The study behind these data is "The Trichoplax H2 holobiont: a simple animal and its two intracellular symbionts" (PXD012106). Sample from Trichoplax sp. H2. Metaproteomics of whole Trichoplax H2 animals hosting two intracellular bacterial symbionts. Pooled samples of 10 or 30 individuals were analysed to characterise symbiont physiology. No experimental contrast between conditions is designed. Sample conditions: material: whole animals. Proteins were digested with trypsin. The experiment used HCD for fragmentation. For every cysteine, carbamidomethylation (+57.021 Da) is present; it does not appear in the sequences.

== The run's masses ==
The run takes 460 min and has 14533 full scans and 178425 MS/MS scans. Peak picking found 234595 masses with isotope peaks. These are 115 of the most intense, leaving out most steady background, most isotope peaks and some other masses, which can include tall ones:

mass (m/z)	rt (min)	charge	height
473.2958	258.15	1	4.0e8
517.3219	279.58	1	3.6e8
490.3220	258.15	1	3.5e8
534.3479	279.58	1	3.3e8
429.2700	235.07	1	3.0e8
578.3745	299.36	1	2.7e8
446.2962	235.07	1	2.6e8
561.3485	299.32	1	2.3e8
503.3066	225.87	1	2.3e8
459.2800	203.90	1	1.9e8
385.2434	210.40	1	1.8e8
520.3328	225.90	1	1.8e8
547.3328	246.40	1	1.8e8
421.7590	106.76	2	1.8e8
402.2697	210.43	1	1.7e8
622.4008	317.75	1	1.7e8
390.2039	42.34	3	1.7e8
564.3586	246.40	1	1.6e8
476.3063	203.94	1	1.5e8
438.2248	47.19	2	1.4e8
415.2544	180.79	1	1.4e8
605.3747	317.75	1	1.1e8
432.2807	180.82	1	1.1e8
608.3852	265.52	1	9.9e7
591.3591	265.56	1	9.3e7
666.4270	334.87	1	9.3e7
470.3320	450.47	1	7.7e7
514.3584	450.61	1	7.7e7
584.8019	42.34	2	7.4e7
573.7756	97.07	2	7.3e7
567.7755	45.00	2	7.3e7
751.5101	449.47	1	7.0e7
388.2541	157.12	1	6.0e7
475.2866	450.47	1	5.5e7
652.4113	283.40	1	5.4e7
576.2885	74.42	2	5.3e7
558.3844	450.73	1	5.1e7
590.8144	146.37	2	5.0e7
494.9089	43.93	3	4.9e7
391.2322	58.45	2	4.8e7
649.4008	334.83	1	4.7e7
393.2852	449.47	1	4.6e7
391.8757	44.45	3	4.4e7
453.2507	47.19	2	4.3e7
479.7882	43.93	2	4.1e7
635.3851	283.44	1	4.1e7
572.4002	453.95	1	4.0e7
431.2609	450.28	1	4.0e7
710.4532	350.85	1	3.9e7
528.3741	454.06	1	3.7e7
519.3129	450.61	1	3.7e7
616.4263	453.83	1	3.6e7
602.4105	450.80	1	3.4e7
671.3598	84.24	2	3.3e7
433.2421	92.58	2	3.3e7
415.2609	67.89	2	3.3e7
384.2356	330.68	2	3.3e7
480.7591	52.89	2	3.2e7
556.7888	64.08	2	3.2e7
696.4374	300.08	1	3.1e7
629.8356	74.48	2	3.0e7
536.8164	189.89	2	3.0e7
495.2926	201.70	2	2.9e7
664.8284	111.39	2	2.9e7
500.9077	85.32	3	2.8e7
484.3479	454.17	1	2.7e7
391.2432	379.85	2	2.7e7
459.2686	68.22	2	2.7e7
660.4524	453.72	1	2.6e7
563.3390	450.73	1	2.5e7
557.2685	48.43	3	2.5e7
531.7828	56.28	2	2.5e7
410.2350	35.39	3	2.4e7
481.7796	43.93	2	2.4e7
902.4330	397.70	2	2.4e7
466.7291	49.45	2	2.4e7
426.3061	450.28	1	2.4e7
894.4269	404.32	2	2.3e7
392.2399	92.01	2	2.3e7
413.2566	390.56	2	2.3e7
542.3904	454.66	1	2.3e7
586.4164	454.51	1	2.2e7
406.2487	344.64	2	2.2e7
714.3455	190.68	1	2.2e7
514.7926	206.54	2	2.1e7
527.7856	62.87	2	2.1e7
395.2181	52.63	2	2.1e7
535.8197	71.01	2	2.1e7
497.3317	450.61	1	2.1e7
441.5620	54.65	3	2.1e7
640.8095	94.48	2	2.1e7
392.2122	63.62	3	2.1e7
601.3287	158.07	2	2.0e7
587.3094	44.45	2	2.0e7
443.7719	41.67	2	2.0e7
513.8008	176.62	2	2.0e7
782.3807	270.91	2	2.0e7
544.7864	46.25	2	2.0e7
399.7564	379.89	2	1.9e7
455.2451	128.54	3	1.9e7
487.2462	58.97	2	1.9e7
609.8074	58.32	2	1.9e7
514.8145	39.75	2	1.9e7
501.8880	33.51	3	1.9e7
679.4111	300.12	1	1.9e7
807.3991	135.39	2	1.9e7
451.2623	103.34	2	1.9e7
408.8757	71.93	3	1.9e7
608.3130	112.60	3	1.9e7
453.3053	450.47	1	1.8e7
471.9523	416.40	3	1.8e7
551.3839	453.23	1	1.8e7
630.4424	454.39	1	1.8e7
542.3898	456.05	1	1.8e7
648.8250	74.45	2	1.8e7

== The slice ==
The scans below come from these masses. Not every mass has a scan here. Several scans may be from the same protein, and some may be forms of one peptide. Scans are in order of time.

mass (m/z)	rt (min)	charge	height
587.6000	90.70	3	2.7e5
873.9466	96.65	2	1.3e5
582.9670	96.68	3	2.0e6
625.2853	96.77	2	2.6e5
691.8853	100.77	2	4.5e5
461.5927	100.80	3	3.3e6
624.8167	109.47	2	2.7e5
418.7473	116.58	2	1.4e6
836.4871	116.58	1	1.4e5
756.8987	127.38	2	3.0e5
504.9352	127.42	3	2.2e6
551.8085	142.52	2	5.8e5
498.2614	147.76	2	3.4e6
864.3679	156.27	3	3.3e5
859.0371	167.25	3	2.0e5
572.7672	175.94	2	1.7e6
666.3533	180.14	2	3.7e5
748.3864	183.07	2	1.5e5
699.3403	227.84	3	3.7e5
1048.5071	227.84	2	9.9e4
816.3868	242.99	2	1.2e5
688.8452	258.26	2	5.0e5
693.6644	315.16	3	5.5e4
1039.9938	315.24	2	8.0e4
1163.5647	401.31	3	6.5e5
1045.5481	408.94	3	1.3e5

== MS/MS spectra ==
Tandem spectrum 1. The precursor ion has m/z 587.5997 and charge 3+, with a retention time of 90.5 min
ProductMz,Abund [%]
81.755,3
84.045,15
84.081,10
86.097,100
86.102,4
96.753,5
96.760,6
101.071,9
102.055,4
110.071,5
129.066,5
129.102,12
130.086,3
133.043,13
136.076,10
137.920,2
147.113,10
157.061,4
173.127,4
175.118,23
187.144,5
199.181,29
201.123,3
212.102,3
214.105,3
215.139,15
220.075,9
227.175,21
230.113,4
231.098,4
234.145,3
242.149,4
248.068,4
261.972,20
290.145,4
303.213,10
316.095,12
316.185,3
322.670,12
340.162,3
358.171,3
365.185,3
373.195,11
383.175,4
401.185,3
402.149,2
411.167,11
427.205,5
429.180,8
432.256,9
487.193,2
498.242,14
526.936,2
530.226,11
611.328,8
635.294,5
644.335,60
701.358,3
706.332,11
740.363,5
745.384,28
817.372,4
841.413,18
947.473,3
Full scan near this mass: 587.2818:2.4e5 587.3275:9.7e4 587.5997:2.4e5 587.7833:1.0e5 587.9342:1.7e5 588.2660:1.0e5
Assignments:
- 175.118: y1 +R
- 290.145: y2 +D
- 427.205: y3 +H
- 214.105: y3 2+
- 498.242: y4 +A
- 611.328: y5 +I
- 740.363: y6 +E
- 841.413: y7 +T
- 248.068: b2 +CS
- 133.043: a1
- 220.075: a2
- 340.162: int. TQQ-H2O
- 358.171: int. TQQ
- 84.045: E-H2O immonium
- 86.097: L/I immonium
- 101.071: Q immonium
- 102.055: E immonium
- 110.071: H immonium
Top hit: CSDTQQTVTEIAHDR
Certainty: 0.99
Source protein: Uncharacterized protein (TRIADDRAFT_60571, B3S8K5, Trichoplax adhaerens)

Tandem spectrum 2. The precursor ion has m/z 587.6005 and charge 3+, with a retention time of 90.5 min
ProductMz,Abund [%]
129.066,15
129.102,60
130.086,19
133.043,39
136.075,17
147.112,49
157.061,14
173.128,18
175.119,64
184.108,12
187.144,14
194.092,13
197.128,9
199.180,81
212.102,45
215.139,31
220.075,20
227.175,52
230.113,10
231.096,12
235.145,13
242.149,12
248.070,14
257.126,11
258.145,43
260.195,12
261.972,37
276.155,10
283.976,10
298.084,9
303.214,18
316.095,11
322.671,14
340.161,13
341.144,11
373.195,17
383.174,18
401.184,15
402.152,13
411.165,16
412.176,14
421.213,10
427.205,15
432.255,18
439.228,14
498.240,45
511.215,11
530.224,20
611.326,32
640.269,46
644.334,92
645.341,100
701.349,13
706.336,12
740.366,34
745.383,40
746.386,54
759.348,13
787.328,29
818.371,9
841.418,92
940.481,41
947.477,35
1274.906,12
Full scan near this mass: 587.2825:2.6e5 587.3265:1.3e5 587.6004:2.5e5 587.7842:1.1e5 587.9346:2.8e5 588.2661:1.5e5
The same precursor as scan 1 and at about the same time. Recurring here: that scan's b2, y1, y3, y4, y5, y6 and y7.
Assignments:
- 175.119: y1 +R
- 427.205: y3 +HD
- 498.240: y4 +A
- 611.326: y5 +I
- 740.366: y6 +E
- 841.418: y7 +T
- 421.213: y7 2+
- 940.481: y8 +V
- 248.070: b2 +CS
- 133.043: a1
- 220.075: a2
Top hit: CSDTQQTVTEIAHDR
Certainty: 0.99
Source protein: Uncharacterized protein (TRIADDRAFT_60571, B3S8K5, Trichoplax adhaerens)

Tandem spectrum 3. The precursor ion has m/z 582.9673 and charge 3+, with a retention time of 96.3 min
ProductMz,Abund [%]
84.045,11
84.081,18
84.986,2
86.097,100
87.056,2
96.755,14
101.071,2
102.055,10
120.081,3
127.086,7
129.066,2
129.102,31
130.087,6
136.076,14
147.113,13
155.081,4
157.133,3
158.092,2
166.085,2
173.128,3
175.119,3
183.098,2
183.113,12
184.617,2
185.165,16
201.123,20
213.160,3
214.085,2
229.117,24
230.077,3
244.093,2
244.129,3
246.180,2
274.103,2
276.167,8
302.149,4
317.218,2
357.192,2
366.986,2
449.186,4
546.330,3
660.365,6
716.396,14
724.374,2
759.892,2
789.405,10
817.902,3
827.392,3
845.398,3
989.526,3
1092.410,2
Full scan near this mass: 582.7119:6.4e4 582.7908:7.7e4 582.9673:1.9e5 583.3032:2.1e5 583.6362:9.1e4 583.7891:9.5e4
Assignments:
- 147.113: y1 +K
- 246.180: y2 +V
- 317.218: y3 +A
- 546.330: y6 +SAA
- 660.365: y7 +N
- 789.405: y8 +E
- 989.526: y10 +SI
- 724.374: y14 2+
- 759.892: y15 2+ +A
- 229.117: b2 +LD
- 845.398: b8
- 129.102: y1-H2O
- 130.087: y1-NH3
- 827.392: b8-H2O
- 201.123: a2
- 244.093: int. EN
- 244.129: int. DK
- 274.103: int. DAS
- 84.045: E-H2O immonium
- 84.081: K-NH3 immonium
- 86.097: L/I immonium
- 87.056: N immonium
- 101.071: Q immonium
- 102.055: E immonium
Top hit: LDASDKQSIENSAAAVK
Certainty: 0.99
Source protein: Uncharacterized protein (TRIADDRAFT_37770, B3RWQ8, Trichoplax adhaerens)

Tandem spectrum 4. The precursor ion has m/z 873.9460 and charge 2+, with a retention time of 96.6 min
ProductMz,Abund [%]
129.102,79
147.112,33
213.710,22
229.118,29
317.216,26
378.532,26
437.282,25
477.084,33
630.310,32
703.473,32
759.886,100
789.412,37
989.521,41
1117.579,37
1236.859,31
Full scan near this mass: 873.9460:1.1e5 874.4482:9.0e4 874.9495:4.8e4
Same neutral mass as scan 3, in a different charge state and at about the same time. Shared peaks include scan 3's b2, y1, y3, y8, y10 and y15 2+.
Assignments:
- 147.112: y1 +K
- 317.216: y3 +AV
- 789.412: y8
- 989.521: y10 +SI
- 1117.579: y11 +Q
- 759.886: y15 2+
- 229.118: b2 +LD
- 630.310: b6
- 129.102: y1-H2O
Top hit: LDASDKQSIENSAAAVK
Certainty: 0.90
Source protein: Uncharacterized protein (TRIADDRAFT_37770, B3RWQ8, Trichoplax adhaerens)

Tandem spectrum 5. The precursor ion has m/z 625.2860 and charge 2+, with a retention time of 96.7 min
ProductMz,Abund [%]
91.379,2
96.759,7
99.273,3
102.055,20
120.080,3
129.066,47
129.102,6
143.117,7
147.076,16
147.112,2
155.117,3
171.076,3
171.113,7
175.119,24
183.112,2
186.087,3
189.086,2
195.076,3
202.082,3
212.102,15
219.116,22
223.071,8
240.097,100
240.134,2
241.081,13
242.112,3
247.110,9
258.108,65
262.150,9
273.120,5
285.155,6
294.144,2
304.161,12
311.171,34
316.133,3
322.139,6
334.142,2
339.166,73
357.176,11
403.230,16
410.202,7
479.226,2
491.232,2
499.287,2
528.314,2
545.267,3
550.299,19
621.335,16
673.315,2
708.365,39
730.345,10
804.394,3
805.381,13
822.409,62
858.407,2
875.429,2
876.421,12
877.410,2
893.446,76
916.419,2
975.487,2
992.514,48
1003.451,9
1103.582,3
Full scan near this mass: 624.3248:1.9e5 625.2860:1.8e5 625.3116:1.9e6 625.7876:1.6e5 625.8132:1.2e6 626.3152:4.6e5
Assignments:
- 175.119: y1 +R
- 262.150: y2 +S
- 545.267: y5 +PAD
- 673.315: y7 +GA
- 730.345: y8 +G
- 916.419: y9 +W
- 1003.451: y10 +S
- 247.110: b2 +M[+15.9949]V
- 334.142: b3 +S
- 183.112: b2-CH4SO
- 316.133: b3-H2O
- 219.116: a2
Top hit: M[+15.9949]VSWGGAPADSR
Certainty: 0.90
Source protein: Uncharacterized protein (TRIADDRAFT_60571, B3S8K5, Trichoplax adhaerens)
Looks chimeric with: EQVANSAFVER (2+), giving b2 258.108, y2 304.161, b3 357.176, y3 403.230, y4 550.299, y5 621.335, y6 708.365, y7 822.409, y8 893.446, y9 992.514

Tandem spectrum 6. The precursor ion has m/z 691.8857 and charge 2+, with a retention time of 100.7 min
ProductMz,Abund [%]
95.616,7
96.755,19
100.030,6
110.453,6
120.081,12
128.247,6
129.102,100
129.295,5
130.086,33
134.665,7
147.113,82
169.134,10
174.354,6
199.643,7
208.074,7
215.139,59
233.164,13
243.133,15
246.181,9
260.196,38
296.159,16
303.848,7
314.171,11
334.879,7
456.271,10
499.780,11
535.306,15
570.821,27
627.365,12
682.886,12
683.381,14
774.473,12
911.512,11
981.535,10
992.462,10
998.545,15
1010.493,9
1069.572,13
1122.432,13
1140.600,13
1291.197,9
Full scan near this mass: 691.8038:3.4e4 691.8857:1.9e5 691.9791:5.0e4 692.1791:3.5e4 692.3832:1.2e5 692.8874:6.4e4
Assignments:
- 147.113: y1 +K
- 260.196: y2 +I
- 774.473: y7
- 456.271: y8 2+ +H
- 998.545: y9 +S
- 499.780: y9 2+
- 535.306: y10 2+ +A
- 570.821: y11 2+ +A
- 627.365: y12 2+ +L
- 243.133: b2 +EL
- 314.171: b3 +A
- 1010.493: b10
- 129.102: y1-H2O
- 130.086: y1-NH3
- 981.535: y9-NH3
- 296.159: b3-H2O
- 992.462: b10-H2O
- 215.139: a2
- 682.886: precursor-H2O 2+
- 683.381: precursor-NH3 2+
Top hit: ELAASHSNVTIIK
Certainty: 0.99
Source protein: Uncharacterized protein (TRIADDRAFT_37770, B3RWQ8, Trichoplax adhaerens)

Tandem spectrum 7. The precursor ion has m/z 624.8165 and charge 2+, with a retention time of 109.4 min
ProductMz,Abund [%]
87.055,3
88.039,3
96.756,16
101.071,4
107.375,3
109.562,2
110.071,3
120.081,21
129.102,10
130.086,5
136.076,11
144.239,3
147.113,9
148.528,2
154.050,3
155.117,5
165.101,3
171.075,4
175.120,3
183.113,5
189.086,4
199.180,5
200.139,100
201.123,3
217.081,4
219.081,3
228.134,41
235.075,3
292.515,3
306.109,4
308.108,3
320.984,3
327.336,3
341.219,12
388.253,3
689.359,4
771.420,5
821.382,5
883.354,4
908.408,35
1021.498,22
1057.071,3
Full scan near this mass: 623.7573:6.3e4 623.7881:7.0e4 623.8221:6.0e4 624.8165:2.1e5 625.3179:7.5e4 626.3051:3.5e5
Assignments:
- 147.113: y1 +K
- 388.253: y4 +AAV
- 821.382: y8
- 908.408: y9 +S
- 1021.498: y10 +I
- 228.134: b2 +NI
- 341.219: b3 +I
- 129.102: y1-H2O
- 130.086: y1-NH3
- 87.055: a1
- 200.139: a2
- 183.113: int. IS-H2O
- 189.086: int. TD-CO
- 201.123: int. IS
- 217.081: int. TD
- 88.039: D immonium
Top hit: NIISCGTDAAVK
Certainty: 0.90
Source protein: Uncharacterized protein (TRIADDRAFT_60810, B3S907, Trichoplax adhaerens)

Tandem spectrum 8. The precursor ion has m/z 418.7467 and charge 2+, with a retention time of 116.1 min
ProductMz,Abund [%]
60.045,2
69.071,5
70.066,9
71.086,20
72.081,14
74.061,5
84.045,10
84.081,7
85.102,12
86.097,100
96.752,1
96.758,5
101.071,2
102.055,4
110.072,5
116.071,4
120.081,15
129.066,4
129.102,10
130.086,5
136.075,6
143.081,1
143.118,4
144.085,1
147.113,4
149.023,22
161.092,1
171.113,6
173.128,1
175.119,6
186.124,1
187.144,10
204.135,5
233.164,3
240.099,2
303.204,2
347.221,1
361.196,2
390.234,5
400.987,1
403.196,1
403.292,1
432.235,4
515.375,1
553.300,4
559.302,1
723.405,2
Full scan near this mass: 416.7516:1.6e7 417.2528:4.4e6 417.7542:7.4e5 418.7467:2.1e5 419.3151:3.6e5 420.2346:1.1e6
Assignments:
- 147.113: y1 +K
- 204.135: y2 +G
- 303.204: y3 +V
- 390.234: y4 +S
- 553.300: y5 +Y
- 723.405: y7 +GI
- 171.113: b2 +IG
- 129.102: y1-H2O
- 130.086: y1-NH3
- 186.124: y2-H2O
- 143.118: a2
- 60.045: S immonium
- 72.081: V immonium
- 84.081: K-NH3 immonium
- 86.097: L/I immonium
- 136.075: Y immonium
Top hit: IGIYSVGK
Certainty: 0.99
Source protein: Uncharacterized protein (TRIADDRAFT_60571, B3S8K5, Trichoplax adhaerens)

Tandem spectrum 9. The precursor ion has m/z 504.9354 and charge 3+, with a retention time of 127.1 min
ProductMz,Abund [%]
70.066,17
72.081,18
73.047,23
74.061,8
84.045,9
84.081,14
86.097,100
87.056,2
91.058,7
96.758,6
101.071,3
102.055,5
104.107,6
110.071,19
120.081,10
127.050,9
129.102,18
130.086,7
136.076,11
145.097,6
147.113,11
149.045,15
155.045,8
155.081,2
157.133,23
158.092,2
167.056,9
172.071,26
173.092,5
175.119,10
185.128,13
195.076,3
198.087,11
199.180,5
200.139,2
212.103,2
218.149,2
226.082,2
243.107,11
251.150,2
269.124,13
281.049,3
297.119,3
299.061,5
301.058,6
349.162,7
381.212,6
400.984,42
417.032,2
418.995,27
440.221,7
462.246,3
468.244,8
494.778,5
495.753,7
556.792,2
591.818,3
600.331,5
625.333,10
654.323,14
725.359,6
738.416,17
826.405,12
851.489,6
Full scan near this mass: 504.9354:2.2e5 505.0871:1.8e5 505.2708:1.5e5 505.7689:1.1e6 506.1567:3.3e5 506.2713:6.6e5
Assignments:
- 175.119: y1 +R
- 625.333: y5
- 738.416: y6 +I
- 851.489: y7 +I
- 494.778: y8 2+ +H
- 600.331: y10 2+ +PN
- 172.071: b2 +GN
- 243.107: b3 +A
- 158.092: y1-NH3
- 591.818: y10-NH3 2+
- 155.045: b2-NH3
- 226.082: b3-NH3
- 297.119: b4-NH3
- 349.162: int. PNH
- 462.246: int. PNHI
- 70.066: P immonium
- 74.061: T immonium
- 86.097: L/I immonium
- 87.056: N immonium
- 110.071: H immonium
- 120.081: F immonium
Top hit: GNAAPNHIITFTTR
Certainty: 0.99
Source protein: Uncharacterized protein (TRIADDRAFT_60571, B3S8K5, Trichoplax adhaerens)
Looks chimeric with: LATAWSYAK (2+), giving y1 147.113, b2 185.128, y2 218.149, y3 381.212, y4 468.244, y5 654.323, y6 725.359, y7 826.405

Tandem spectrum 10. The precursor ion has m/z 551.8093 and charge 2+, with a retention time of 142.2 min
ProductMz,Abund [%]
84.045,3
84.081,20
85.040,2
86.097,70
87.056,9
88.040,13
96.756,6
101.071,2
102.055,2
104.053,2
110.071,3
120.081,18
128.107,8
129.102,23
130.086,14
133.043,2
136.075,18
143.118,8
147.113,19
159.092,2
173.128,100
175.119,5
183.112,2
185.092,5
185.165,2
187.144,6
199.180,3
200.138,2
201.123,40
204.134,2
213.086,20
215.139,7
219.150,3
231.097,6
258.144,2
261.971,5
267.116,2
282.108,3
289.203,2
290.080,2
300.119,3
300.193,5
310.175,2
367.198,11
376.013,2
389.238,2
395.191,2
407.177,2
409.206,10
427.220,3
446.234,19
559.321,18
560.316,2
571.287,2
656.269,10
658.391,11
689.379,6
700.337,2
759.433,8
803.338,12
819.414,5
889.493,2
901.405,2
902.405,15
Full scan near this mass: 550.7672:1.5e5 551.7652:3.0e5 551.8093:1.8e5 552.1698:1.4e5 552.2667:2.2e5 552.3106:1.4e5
Assignments:
- 175.119: y1 +R
- 446.234: y4 +PSS
- 559.321: y5 +L
- 658.391: y6 +V
- 759.433: y7 +T
- 231.097: b2 +ET
- 213.086: b2-H2O
- 427.220: b4-H2O
- 102.055: a1
- 84.045: E-H2O immonium
- 86.097: L/I immonium
Top hit: ETLTVLPSSR
Certainty: 0.99
Source protein: Uncharacterized protein (TRIADDRAFT_60571, B3S8K5, Trichoplax adhaerens)
Looks chimeric with: SIVFCEYGK (2+), giving y1 147.113, b2 201.123, y2 204.134, b3 300.193, y3 367.198, y5 656.269, y6 803.338, y7 902.405

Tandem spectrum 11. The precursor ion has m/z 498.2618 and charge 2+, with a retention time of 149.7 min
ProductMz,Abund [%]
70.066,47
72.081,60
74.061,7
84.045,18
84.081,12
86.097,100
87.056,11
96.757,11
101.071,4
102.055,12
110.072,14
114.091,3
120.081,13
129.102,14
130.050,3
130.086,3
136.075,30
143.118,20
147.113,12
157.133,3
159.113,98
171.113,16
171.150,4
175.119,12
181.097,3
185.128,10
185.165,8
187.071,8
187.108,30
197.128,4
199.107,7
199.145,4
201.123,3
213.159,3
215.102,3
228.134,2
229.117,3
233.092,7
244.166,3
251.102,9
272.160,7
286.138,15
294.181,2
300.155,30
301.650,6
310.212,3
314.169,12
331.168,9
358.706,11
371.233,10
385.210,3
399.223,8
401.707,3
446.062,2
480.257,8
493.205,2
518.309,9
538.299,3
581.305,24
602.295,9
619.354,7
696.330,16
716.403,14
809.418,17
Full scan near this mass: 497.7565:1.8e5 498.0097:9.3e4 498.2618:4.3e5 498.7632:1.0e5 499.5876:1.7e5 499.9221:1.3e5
Assignments:
- 175.119: y1 +R
- 480.257: y4 +SFA
- 581.305: y5 +T
- 696.330: y6 +D
- 809.418: y7 +L
- 187.108: b2 +SV
- 159.113: a2
- 185.165: int. VL-CO
- 201.123: int. LD-CO
- 213.159: int. VL
- 229.117: int. LD
- 72.081: V immonium
- 74.061: T immonium
- 86.097: L/I immonium
- 120.081: F immonium
Top hit: SVLDTSFAR
Certainty: 0.99
Source protein: Uncharacterized protein (TRIADDRAFT_60571, B3S8K5, Trichoplax adhaerens)

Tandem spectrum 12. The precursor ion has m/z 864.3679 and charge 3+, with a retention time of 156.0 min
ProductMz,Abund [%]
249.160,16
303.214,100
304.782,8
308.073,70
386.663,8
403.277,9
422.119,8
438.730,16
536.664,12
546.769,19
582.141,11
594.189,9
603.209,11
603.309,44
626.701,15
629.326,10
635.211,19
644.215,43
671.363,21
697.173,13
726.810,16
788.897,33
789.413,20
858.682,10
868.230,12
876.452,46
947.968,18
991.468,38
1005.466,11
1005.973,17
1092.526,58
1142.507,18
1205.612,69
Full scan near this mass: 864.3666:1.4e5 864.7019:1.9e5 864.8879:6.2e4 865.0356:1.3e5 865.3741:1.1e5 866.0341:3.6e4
Assignments:
- 303.214: y2 +KR
- 789.413: y7
- 876.452: y8 +S
- 438.730: y8 2+
- 991.468: y9 +D
- 1092.526: y10 +T
- 546.769: y10 2+
- 1205.612: y11 +L
- 603.309: y11 2+
- 788.897: y15 2+
- 947.968: y18 2+ +GNF
- 1005.466: y19 2+ +D
- 1142.507: y21 2+ +NC
- 308.073: b2 +M[+15.9949]C
- 422.119: b3 +N
- 582.141: b4 +C
- 697.173: b5 +D
- 868.230: b7 +GN
- 858.682: precursor-NH3 3+
- 1005.973: y19 2+ isotope
Top hit: M[+15.9949]CNCDGNFGNTVLTDSGSLNDKR
Certainty: 0.99
Source protein: Uncharacterized protein (TRIADDRAFT_60571, B3S8K5, Trichoplax adhaerens)

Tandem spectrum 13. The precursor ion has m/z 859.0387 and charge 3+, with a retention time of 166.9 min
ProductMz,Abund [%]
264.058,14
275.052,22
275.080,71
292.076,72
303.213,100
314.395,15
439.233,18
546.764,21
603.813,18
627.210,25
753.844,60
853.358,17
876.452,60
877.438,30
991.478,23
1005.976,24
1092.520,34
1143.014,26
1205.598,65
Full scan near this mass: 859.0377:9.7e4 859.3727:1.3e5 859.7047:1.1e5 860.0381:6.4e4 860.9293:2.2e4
Compared with scan 12, this peptide measures about 15.99 Da lighter. The peaks in common include scan 12's y2, y8, y9, y10, y10 2+ and y11. Shifted by that mass: scan 12's b2 to 292.076.
Assignments:
- 303.213: y2 +KR
- 876.452: y8
- 991.478: y9 +D
- 1092.520: y10 +T
- 546.764: y10 2+
- 1205.598: y11 +L
- 292.076: b2 +MC
- 853.358: precursor-NH3 3+
- 275.080: int. CN
Top hit: MCNCDGNFGNTVLTDSGSLNDKR
Certainty: 0.90
Source protein: Uncharacterized protein (TRIADDRAFT_60571, B3S8K5, Trichoplax adhaerens)

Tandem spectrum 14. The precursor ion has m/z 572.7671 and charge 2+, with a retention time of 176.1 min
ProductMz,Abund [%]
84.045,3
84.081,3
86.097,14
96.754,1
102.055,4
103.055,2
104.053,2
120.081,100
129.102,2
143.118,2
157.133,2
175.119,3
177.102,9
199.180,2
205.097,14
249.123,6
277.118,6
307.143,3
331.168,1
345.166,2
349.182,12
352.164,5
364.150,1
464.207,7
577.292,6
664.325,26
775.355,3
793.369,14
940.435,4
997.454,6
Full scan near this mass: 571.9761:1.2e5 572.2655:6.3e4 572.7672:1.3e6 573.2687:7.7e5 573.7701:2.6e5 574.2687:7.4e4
Assignments:
- 175.119: y1 +R
- 349.182: y3 +SS
- 464.207: y4 +N[+0.9840]
- 577.292: y5 +L
- 664.325: y6 +S
- 793.369: y7 +E
- 940.435: y8 +F
- 997.454: y9 +G
- 205.097: b2 +FG
- 352.164: b3 +F
- 331.168: y3-H2O
- 775.355: y7-H2O
- 177.102: a2
- 249.123: int. FE-CO
- 277.118: int. FE
- 364.150: int. FES
- 84.045: E-H2O immonium
- 86.097: L/I immonium
- 102.055: E immonium
- 120.081: F immonium
Top hit: FGFESLN[+0.9840]SSR
Certainty: 0.99
Source protein: Uncharacterized protein (TRIADDRAFT_60571, B3S8K5, Trichoplax adhaerens)

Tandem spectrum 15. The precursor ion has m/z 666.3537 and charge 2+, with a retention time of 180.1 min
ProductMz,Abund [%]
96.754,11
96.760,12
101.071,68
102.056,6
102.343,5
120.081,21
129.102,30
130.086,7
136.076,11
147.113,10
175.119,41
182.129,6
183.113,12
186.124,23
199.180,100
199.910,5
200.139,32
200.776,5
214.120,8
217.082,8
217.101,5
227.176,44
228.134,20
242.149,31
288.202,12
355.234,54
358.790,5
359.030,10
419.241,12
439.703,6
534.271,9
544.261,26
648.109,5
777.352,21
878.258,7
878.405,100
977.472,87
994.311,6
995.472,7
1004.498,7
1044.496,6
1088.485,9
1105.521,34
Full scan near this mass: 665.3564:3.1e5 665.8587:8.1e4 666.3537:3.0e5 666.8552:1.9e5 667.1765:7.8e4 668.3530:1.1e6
Assignments:
- 175.119: y1 +R
- 288.202: y2 +I
- 419.241: y3 +M
- 534.271: y4 +D
- 777.352: y6 +NE
- 878.405: y7 +T
- 439.703: y7 2+
- 977.472: y8 +V
- 1105.521: y9 +Q
- 227.176: b2 +LL
- 355.234: b3 +Q
- 1044.496: b9
- 1088.485: y9-NH3
- 544.261: y9-H2O 2+
- 199.180: a2
- 200.139: int. QV-CO
- 228.134: int. QV
- 242.149: int. LQ
- 101.071: Q immonium
- 102.056: E immonium
Top hit: LLQVTNEDMIR
Certainty: 0.99
Source protein: Uncharacterized protein (TRIADDRAFT_37770, B3RWQ8, Trichoplax adhaerens)

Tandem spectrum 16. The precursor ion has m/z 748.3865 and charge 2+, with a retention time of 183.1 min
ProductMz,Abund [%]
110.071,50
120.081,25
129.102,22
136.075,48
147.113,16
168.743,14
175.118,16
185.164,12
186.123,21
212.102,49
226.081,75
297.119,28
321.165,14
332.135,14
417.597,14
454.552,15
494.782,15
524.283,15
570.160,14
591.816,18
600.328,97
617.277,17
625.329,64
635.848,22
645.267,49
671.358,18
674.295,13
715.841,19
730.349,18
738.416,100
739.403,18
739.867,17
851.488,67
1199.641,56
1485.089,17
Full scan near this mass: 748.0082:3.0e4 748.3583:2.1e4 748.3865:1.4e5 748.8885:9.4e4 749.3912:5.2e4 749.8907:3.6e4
Compared with scan 9, the neutral mass is about 17.03 Da lighter. Shared peaks include that scan's y1, y5, y6, y7, y8 2+ and y10 2+. Shifted by that mass: that scan's b3 to 226.081.
Assignments:
- 175.118: y1 +R
- 524.283: y4 +FTT
- 625.329: y5 +T
- 738.416: y6 +I
- 851.488: y7 +I
- 494.782: y8 2+ +H
- 1199.641: y10 +PN
- 600.328: y10 2+
- 635.848: y11 2+ +A
- 671.358: y12 2+ +A
- 226.081: b3 +GN[-17.0265]A
- 297.119: b4 +A
- 645.267: b7 +PNH
- 591.816: y10-NH3 2+
- 617.277: a7
- 739.867: precursor-NH3 2+
- 212.102: int. PN
- 110.071: H immonium
- 120.081: F immonium
Top hit: GN[-17.0265]AAPNHIITFTTR
Certainty: 0.75
Source protein: Uncharacterized protein (TRIADDRAFT_60571, B3S8K5, Trichoplax adhaerens), if the peptide is right

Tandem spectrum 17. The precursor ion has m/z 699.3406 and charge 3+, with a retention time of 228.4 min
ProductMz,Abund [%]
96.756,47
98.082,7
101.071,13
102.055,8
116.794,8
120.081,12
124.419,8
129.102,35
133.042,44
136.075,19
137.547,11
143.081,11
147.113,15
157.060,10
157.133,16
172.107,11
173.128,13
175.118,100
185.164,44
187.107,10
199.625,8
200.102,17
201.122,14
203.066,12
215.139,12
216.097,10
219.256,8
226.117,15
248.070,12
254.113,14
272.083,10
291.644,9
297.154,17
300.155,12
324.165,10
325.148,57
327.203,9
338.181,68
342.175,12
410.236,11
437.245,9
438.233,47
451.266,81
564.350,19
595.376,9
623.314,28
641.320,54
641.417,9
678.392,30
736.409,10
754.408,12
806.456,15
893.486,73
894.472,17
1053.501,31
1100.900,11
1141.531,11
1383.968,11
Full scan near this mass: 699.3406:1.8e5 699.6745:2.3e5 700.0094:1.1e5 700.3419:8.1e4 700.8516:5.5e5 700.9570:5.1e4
Assignments:
- 175.118: y1 +R
- 338.181: y2 +Y
- 437.245: y3 +V
- 200.102: b2 +QA
- 342.175: b4 +AA
- 641.320: b7 +LAD
- 754.408: b8 +I
- 254.113: b3-NH3
- 324.165: b4-H2O
- 325.148: b4-NH3
- 438.233: b5-NH3
- 623.314: b7-H2O
- 101.071: a1
- 172.107: a2
- 300.155: int. LAD
- 327.203: int. NIV
- 102.055: E immonium
- 133.042: C(cam) immonium
- 136.075: Y immonium
Top hit: QAAALADISESCSQNIVYR
Certainty: 0.90
Source protein: Uncharacterized protein (TRIADDRAFT_60571, B3S8K5, Trichoplax adhaerens)

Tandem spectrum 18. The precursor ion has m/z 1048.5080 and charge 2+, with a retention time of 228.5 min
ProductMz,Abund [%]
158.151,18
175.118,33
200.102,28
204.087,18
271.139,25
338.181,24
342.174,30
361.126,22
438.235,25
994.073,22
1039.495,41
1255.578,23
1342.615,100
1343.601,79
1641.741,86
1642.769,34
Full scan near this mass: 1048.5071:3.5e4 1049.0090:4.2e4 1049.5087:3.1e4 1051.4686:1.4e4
The same neutral mass as scan 17, in a different charge state and at about the same time. Recurring here: scan 17's b2, b4, y1 and y2.
Assignments:
- 175.118: y1 +R
- 338.181: y2 +Y
- 1039.495: y8
- 1255.578: y10 +ES
- 1641.741: y14
- 200.102: b2 +QA
- 271.139: b3 +A
- 342.174: b4 +A
- 438.235: b5-NH3
Top hit: QAAALADISESCSQNIVYR
Certainty: 0.99
Source protein: Uncharacterized protein (TRIADDRAFT_60571, B3S8K5, Trichoplax adhaerens)

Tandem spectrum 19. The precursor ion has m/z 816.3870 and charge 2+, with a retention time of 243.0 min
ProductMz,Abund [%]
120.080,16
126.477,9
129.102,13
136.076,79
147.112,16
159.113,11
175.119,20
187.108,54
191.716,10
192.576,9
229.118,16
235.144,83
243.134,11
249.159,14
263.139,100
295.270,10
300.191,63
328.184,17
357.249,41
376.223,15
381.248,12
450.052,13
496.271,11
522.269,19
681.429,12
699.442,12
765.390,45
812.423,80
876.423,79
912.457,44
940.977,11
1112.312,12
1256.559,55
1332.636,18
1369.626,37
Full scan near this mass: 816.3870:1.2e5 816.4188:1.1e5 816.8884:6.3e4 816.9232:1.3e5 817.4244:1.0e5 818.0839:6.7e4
Assignments:
- 175.119: y1 +R
- 522.269: y4 +AFE
- 765.390: y7 +GSV
- 912.457: y8 +F
- 1256.559: y11 +DND
- 1369.626: y12 +I
- 263.139: b2 +VY
- 376.223: b3 +I
- 235.144: a2
- 159.113: int. SV-CO
- 187.108: int. SV
- 229.118: int. ID
- 120.080: F immonium
- 136.076: Y immonium
Top hit: VYIDNDFGSVAFER
Certainty: 0.90
Source protein: Uncharacterized protein (TRIADDRAFT_60571, B3S8K5, Trichoplax adhaerens)

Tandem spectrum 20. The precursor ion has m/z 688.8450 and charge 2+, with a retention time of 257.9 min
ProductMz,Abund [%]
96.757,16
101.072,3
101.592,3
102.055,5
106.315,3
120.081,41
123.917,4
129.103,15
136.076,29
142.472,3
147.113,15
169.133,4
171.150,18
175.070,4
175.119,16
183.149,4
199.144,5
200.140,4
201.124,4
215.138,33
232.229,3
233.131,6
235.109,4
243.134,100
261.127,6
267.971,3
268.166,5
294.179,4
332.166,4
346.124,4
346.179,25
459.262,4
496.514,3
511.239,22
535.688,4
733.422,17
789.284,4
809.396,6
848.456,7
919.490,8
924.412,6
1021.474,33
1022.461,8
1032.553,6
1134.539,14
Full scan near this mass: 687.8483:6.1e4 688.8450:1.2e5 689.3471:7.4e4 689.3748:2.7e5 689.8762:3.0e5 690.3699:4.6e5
Assignments:
- 147.113: y1 +K
- 294.179: y2 +F
- 809.396: y6
- 924.412: y7 +D
- 1021.474: y8 +P
- 511.239: y8 2+
- 1134.539: y9 +L
- 243.134: b2 +IE
- 129.103: y1-H2O
- 215.138: a2
- 235.109: int. SF
- 101.072: Q immonium
- 102.055: E immonium
- 120.081: F immonium
Top hit: IELPDWQNSFK
Certainty: 0.99
Source protein: Uncharacterized protein (TRIADDRAFT_60571, B3S8K5, Trichoplax adhaerens)
Looks chimeric with: VVM[+15.9949]LADPVAAFTK (2+), giving b2 199.144, b3 346.179, b4 459.262, y7 733.422, y8 848.456, y9 919.490

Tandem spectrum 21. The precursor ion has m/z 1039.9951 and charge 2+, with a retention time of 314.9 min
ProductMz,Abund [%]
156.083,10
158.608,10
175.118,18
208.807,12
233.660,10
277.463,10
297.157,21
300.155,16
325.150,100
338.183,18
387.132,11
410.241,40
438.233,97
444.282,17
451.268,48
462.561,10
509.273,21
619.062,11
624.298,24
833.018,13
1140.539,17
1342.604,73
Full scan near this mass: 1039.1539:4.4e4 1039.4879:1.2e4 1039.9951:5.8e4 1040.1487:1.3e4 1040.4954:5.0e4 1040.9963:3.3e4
Against scan 17, this peptide measures about 17.02 Da lighter. Recurring here: that scan's y1 and y2. Moved by the same mass: that scan's b4 to 325.150, b7 to 624.298.
Assignments:
- 175.118: y1 +R
- 338.183: y2 +Y
- 1342.604: y11
- 325.150: b4
- 438.233: b5 +L
- 509.273: b6 +A
- 624.298: b7 +D
- 297.157: a4
- 410.241: a5
- 300.155: int. LAD
Top hit: [-17.0265]-QAAALADISESCSQNIVYR
Certainty: 0.90
Source protein: Uncharacterized protein (TRIADDRAFT_60571, B3S8K5, Trichoplax adhaerens)

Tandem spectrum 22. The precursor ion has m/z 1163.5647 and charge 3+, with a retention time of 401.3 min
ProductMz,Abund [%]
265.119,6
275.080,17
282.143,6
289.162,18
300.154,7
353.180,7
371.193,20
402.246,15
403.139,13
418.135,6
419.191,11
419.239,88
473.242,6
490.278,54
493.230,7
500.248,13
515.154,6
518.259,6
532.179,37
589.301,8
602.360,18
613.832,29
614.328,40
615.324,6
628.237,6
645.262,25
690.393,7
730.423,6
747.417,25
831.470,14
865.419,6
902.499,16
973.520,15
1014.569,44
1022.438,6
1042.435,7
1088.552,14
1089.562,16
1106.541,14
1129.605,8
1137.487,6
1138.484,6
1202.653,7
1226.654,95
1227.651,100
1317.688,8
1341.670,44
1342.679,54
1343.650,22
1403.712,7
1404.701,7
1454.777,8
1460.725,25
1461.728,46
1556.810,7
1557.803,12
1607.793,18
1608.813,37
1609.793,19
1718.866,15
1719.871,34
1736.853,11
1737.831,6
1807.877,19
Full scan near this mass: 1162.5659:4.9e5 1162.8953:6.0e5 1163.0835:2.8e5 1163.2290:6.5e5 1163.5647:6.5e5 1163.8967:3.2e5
Assignments:
- 419.239: y3 +PFR
- 490.278: y4 +A
- 690.393: y6 +SI
- 747.417: y7 +G
- 1014.569: y10 +GPL
- 1129.605: y11 +D
- 1226.654: y12 +P
- 613.832: y12 2+
- 1341.670: y13 +D
- 1454.777: y14 +I
- 1718.866: y16 +YT
- 275.080: b2 +NC
- 403.139: b3 +Q
- 532.179: b4 +E
- 645.262: b5 +I
- 473.242: y4-NH3
- 515.154: b4-NH3
- 628.237: b5-NH3
- 1022.438: b8-H2O
- 1137.487: b9-NH3
- 265.119: int. YT
- 353.180: int. QEI-H2O
- 371.193: int. QEI
- 418.135: int. CQE
- 493.230: int. YTID
- 518.259: int. QEIF
- 614.328: y12 2+ isotope
- 1138.484: b9-NH3 isotope
- 1227.651: y12 isotope
- 1342.679: y13 isotope
- 1719.871: y16 isotope
Top hit: NCQEIFTFNPSATTGVYTIDPDGPLGSIAPFR via the M+3 peak
Certainty: 0.90
Source protein: Uncharacterized protein (TRIADDRAFT_60571, B3S8K5, Trichoplax adhaerens)

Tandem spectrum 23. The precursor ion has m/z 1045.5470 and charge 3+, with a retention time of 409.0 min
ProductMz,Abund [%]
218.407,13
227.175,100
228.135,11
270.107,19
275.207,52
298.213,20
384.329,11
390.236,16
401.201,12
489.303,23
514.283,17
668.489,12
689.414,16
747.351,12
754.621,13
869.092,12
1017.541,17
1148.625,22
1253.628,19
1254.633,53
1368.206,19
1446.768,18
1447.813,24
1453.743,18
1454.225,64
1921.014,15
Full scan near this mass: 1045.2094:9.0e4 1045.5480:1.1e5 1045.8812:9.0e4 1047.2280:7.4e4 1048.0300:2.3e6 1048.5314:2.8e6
Assignments:
- 275.207: y2 +KK
- 390.236: y3 +D
- 489.303: y4 +V
- 689.414: y6 +TV
- 1148.625: y10
- 1253.628: y22 2+
- 1453.743: y26 2+
- 227.175: b2 +II
- 298.213: b3 +A
- 514.283: b5 +TD
- 1017.541: y9-H2O
- 228.135: int. IN
- 401.201: int. IATD
Top hit: IIATDLSEEQINEVMGQIITNMTVVDKK via the M+2 peak
Certainty: 0.90
Source protein: Uncharacterized protein (TRIADDRAFT_60738, B3S8T6, Trichoplax adhaerens)

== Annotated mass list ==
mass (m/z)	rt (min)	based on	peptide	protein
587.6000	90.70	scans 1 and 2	CSDTQQTVTEIAHDR	Uncharacterized protein (B3S8K5)
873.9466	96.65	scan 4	LDASDKQSIENSAAAVK	Uncharacterized protein (B3RWQ8)
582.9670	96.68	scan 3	LDASDKQSIENSAAAVK	Uncharacterized protein (B3RWQ8)
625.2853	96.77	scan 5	M[+15.9949]VSWGGAPADSR	Uncharacterized protein (B3S8K5)
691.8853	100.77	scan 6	ELAASHSNVTIIK	Uncharacterized protein (B3RWQ8)
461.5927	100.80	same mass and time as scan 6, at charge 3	ELAASHSNVTIIK	Uncharacterized protein (B3RWQ8)
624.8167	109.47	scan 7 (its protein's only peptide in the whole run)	NIISCGTDAAVK	Uncharacterized protein (B3S907) (rests on one peptide)
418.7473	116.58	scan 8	IGIYSVGK	Uncharacterized protein (B3S8K5)
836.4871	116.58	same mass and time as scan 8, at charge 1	IGIYSVGK	Uncharacterized protein (B3S8K5)
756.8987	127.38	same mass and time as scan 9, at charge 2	GNAAPNHIITFTTR	Uncharacterized protein (B3S8K5)
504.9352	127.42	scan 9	GNAAPNHIITFTTR	Uncharacterized protein (B3S8K5)
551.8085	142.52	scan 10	ETLTVLPSSR	Uncharacterized protein (B3S8K5)
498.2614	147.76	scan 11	SVLDTSFAR	Uncharacterized protein (B3S8K5)
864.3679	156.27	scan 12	M[+15.9949]CNCDGNFGNTVLTDSGSLNDKR	Uncharacterized protein (B3S8K5)
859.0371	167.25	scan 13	MCNCDGNFGNTVLTDSGSLNDKR	Uncharacterized protein (B3S8K5)
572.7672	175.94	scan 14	FGFESLN[+0.9840]SSR	Uncharacterized protein (B3S8K5)
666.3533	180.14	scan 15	LLQVTNEDMIR	Uncharacterized protein (B3RWQ8)
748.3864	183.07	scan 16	GN[-17.0265]AAPNHIITFTTR (uncertain)	Uncharacterized protein (B3S8K5), if the peptide is right
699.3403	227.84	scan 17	QAAALADISESCSQNIVYR	Uncharacterized protein (B3S8K5)
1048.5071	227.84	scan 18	QAAALADISESCSQNIVYR	Uncharacterized protein (B3S8K5)
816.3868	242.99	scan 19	VYIDNDFGSVAFER	Uncharacterized protein (B3S8K5)
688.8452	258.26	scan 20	IELPDWQNSFK	Uncharacterized protein (B3S8K5)
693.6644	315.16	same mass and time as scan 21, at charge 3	[-17.0265]-QAAALADISESCSQNIVYR	Uncharacterized protein (B3S8K5)
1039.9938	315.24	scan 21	[-17.0265]-QAAALADISESCSQNIVYR	Uncharacterized protein (B3S8K5)
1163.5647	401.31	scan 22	NCQEIFTFNPSATTGVYTIDPDGPLGSIAPFR via the M+3 peak	Uncharacterized protein (B3S8K5)
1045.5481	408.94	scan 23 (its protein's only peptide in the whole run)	IIATDLSEEQINEVMGQIITNMTVVDKK via the M+2 peak	Uncharacterized protein (B3S8T6) (rests on one peptide)

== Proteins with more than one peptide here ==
- Scans 1, 2, 5, 8, 9, 10, 11, 12, 13, 14, 17, 18, 19, 20, 21 and 22: 12 peptides of Uncharacterized protein (TRIADDRAFT_60571, B3S8K5, Trichoplax adhaerens). These scans cover residues 242-255, 290-298, 354-385, 388-412, 441-459, 484-495, 511-533, 542-559, 564-577 and 581-591 of its 1055 residues. Scan 16 may belong here too.
- Scans 3, 4, 6 and 15: 3 peptides of Uncharacterized protein (TRIADDRAFT_37770, B3RWQ8, Trichoplax adhaerens). These scans cover residues 52-81 and 104-114 of its 245 residues.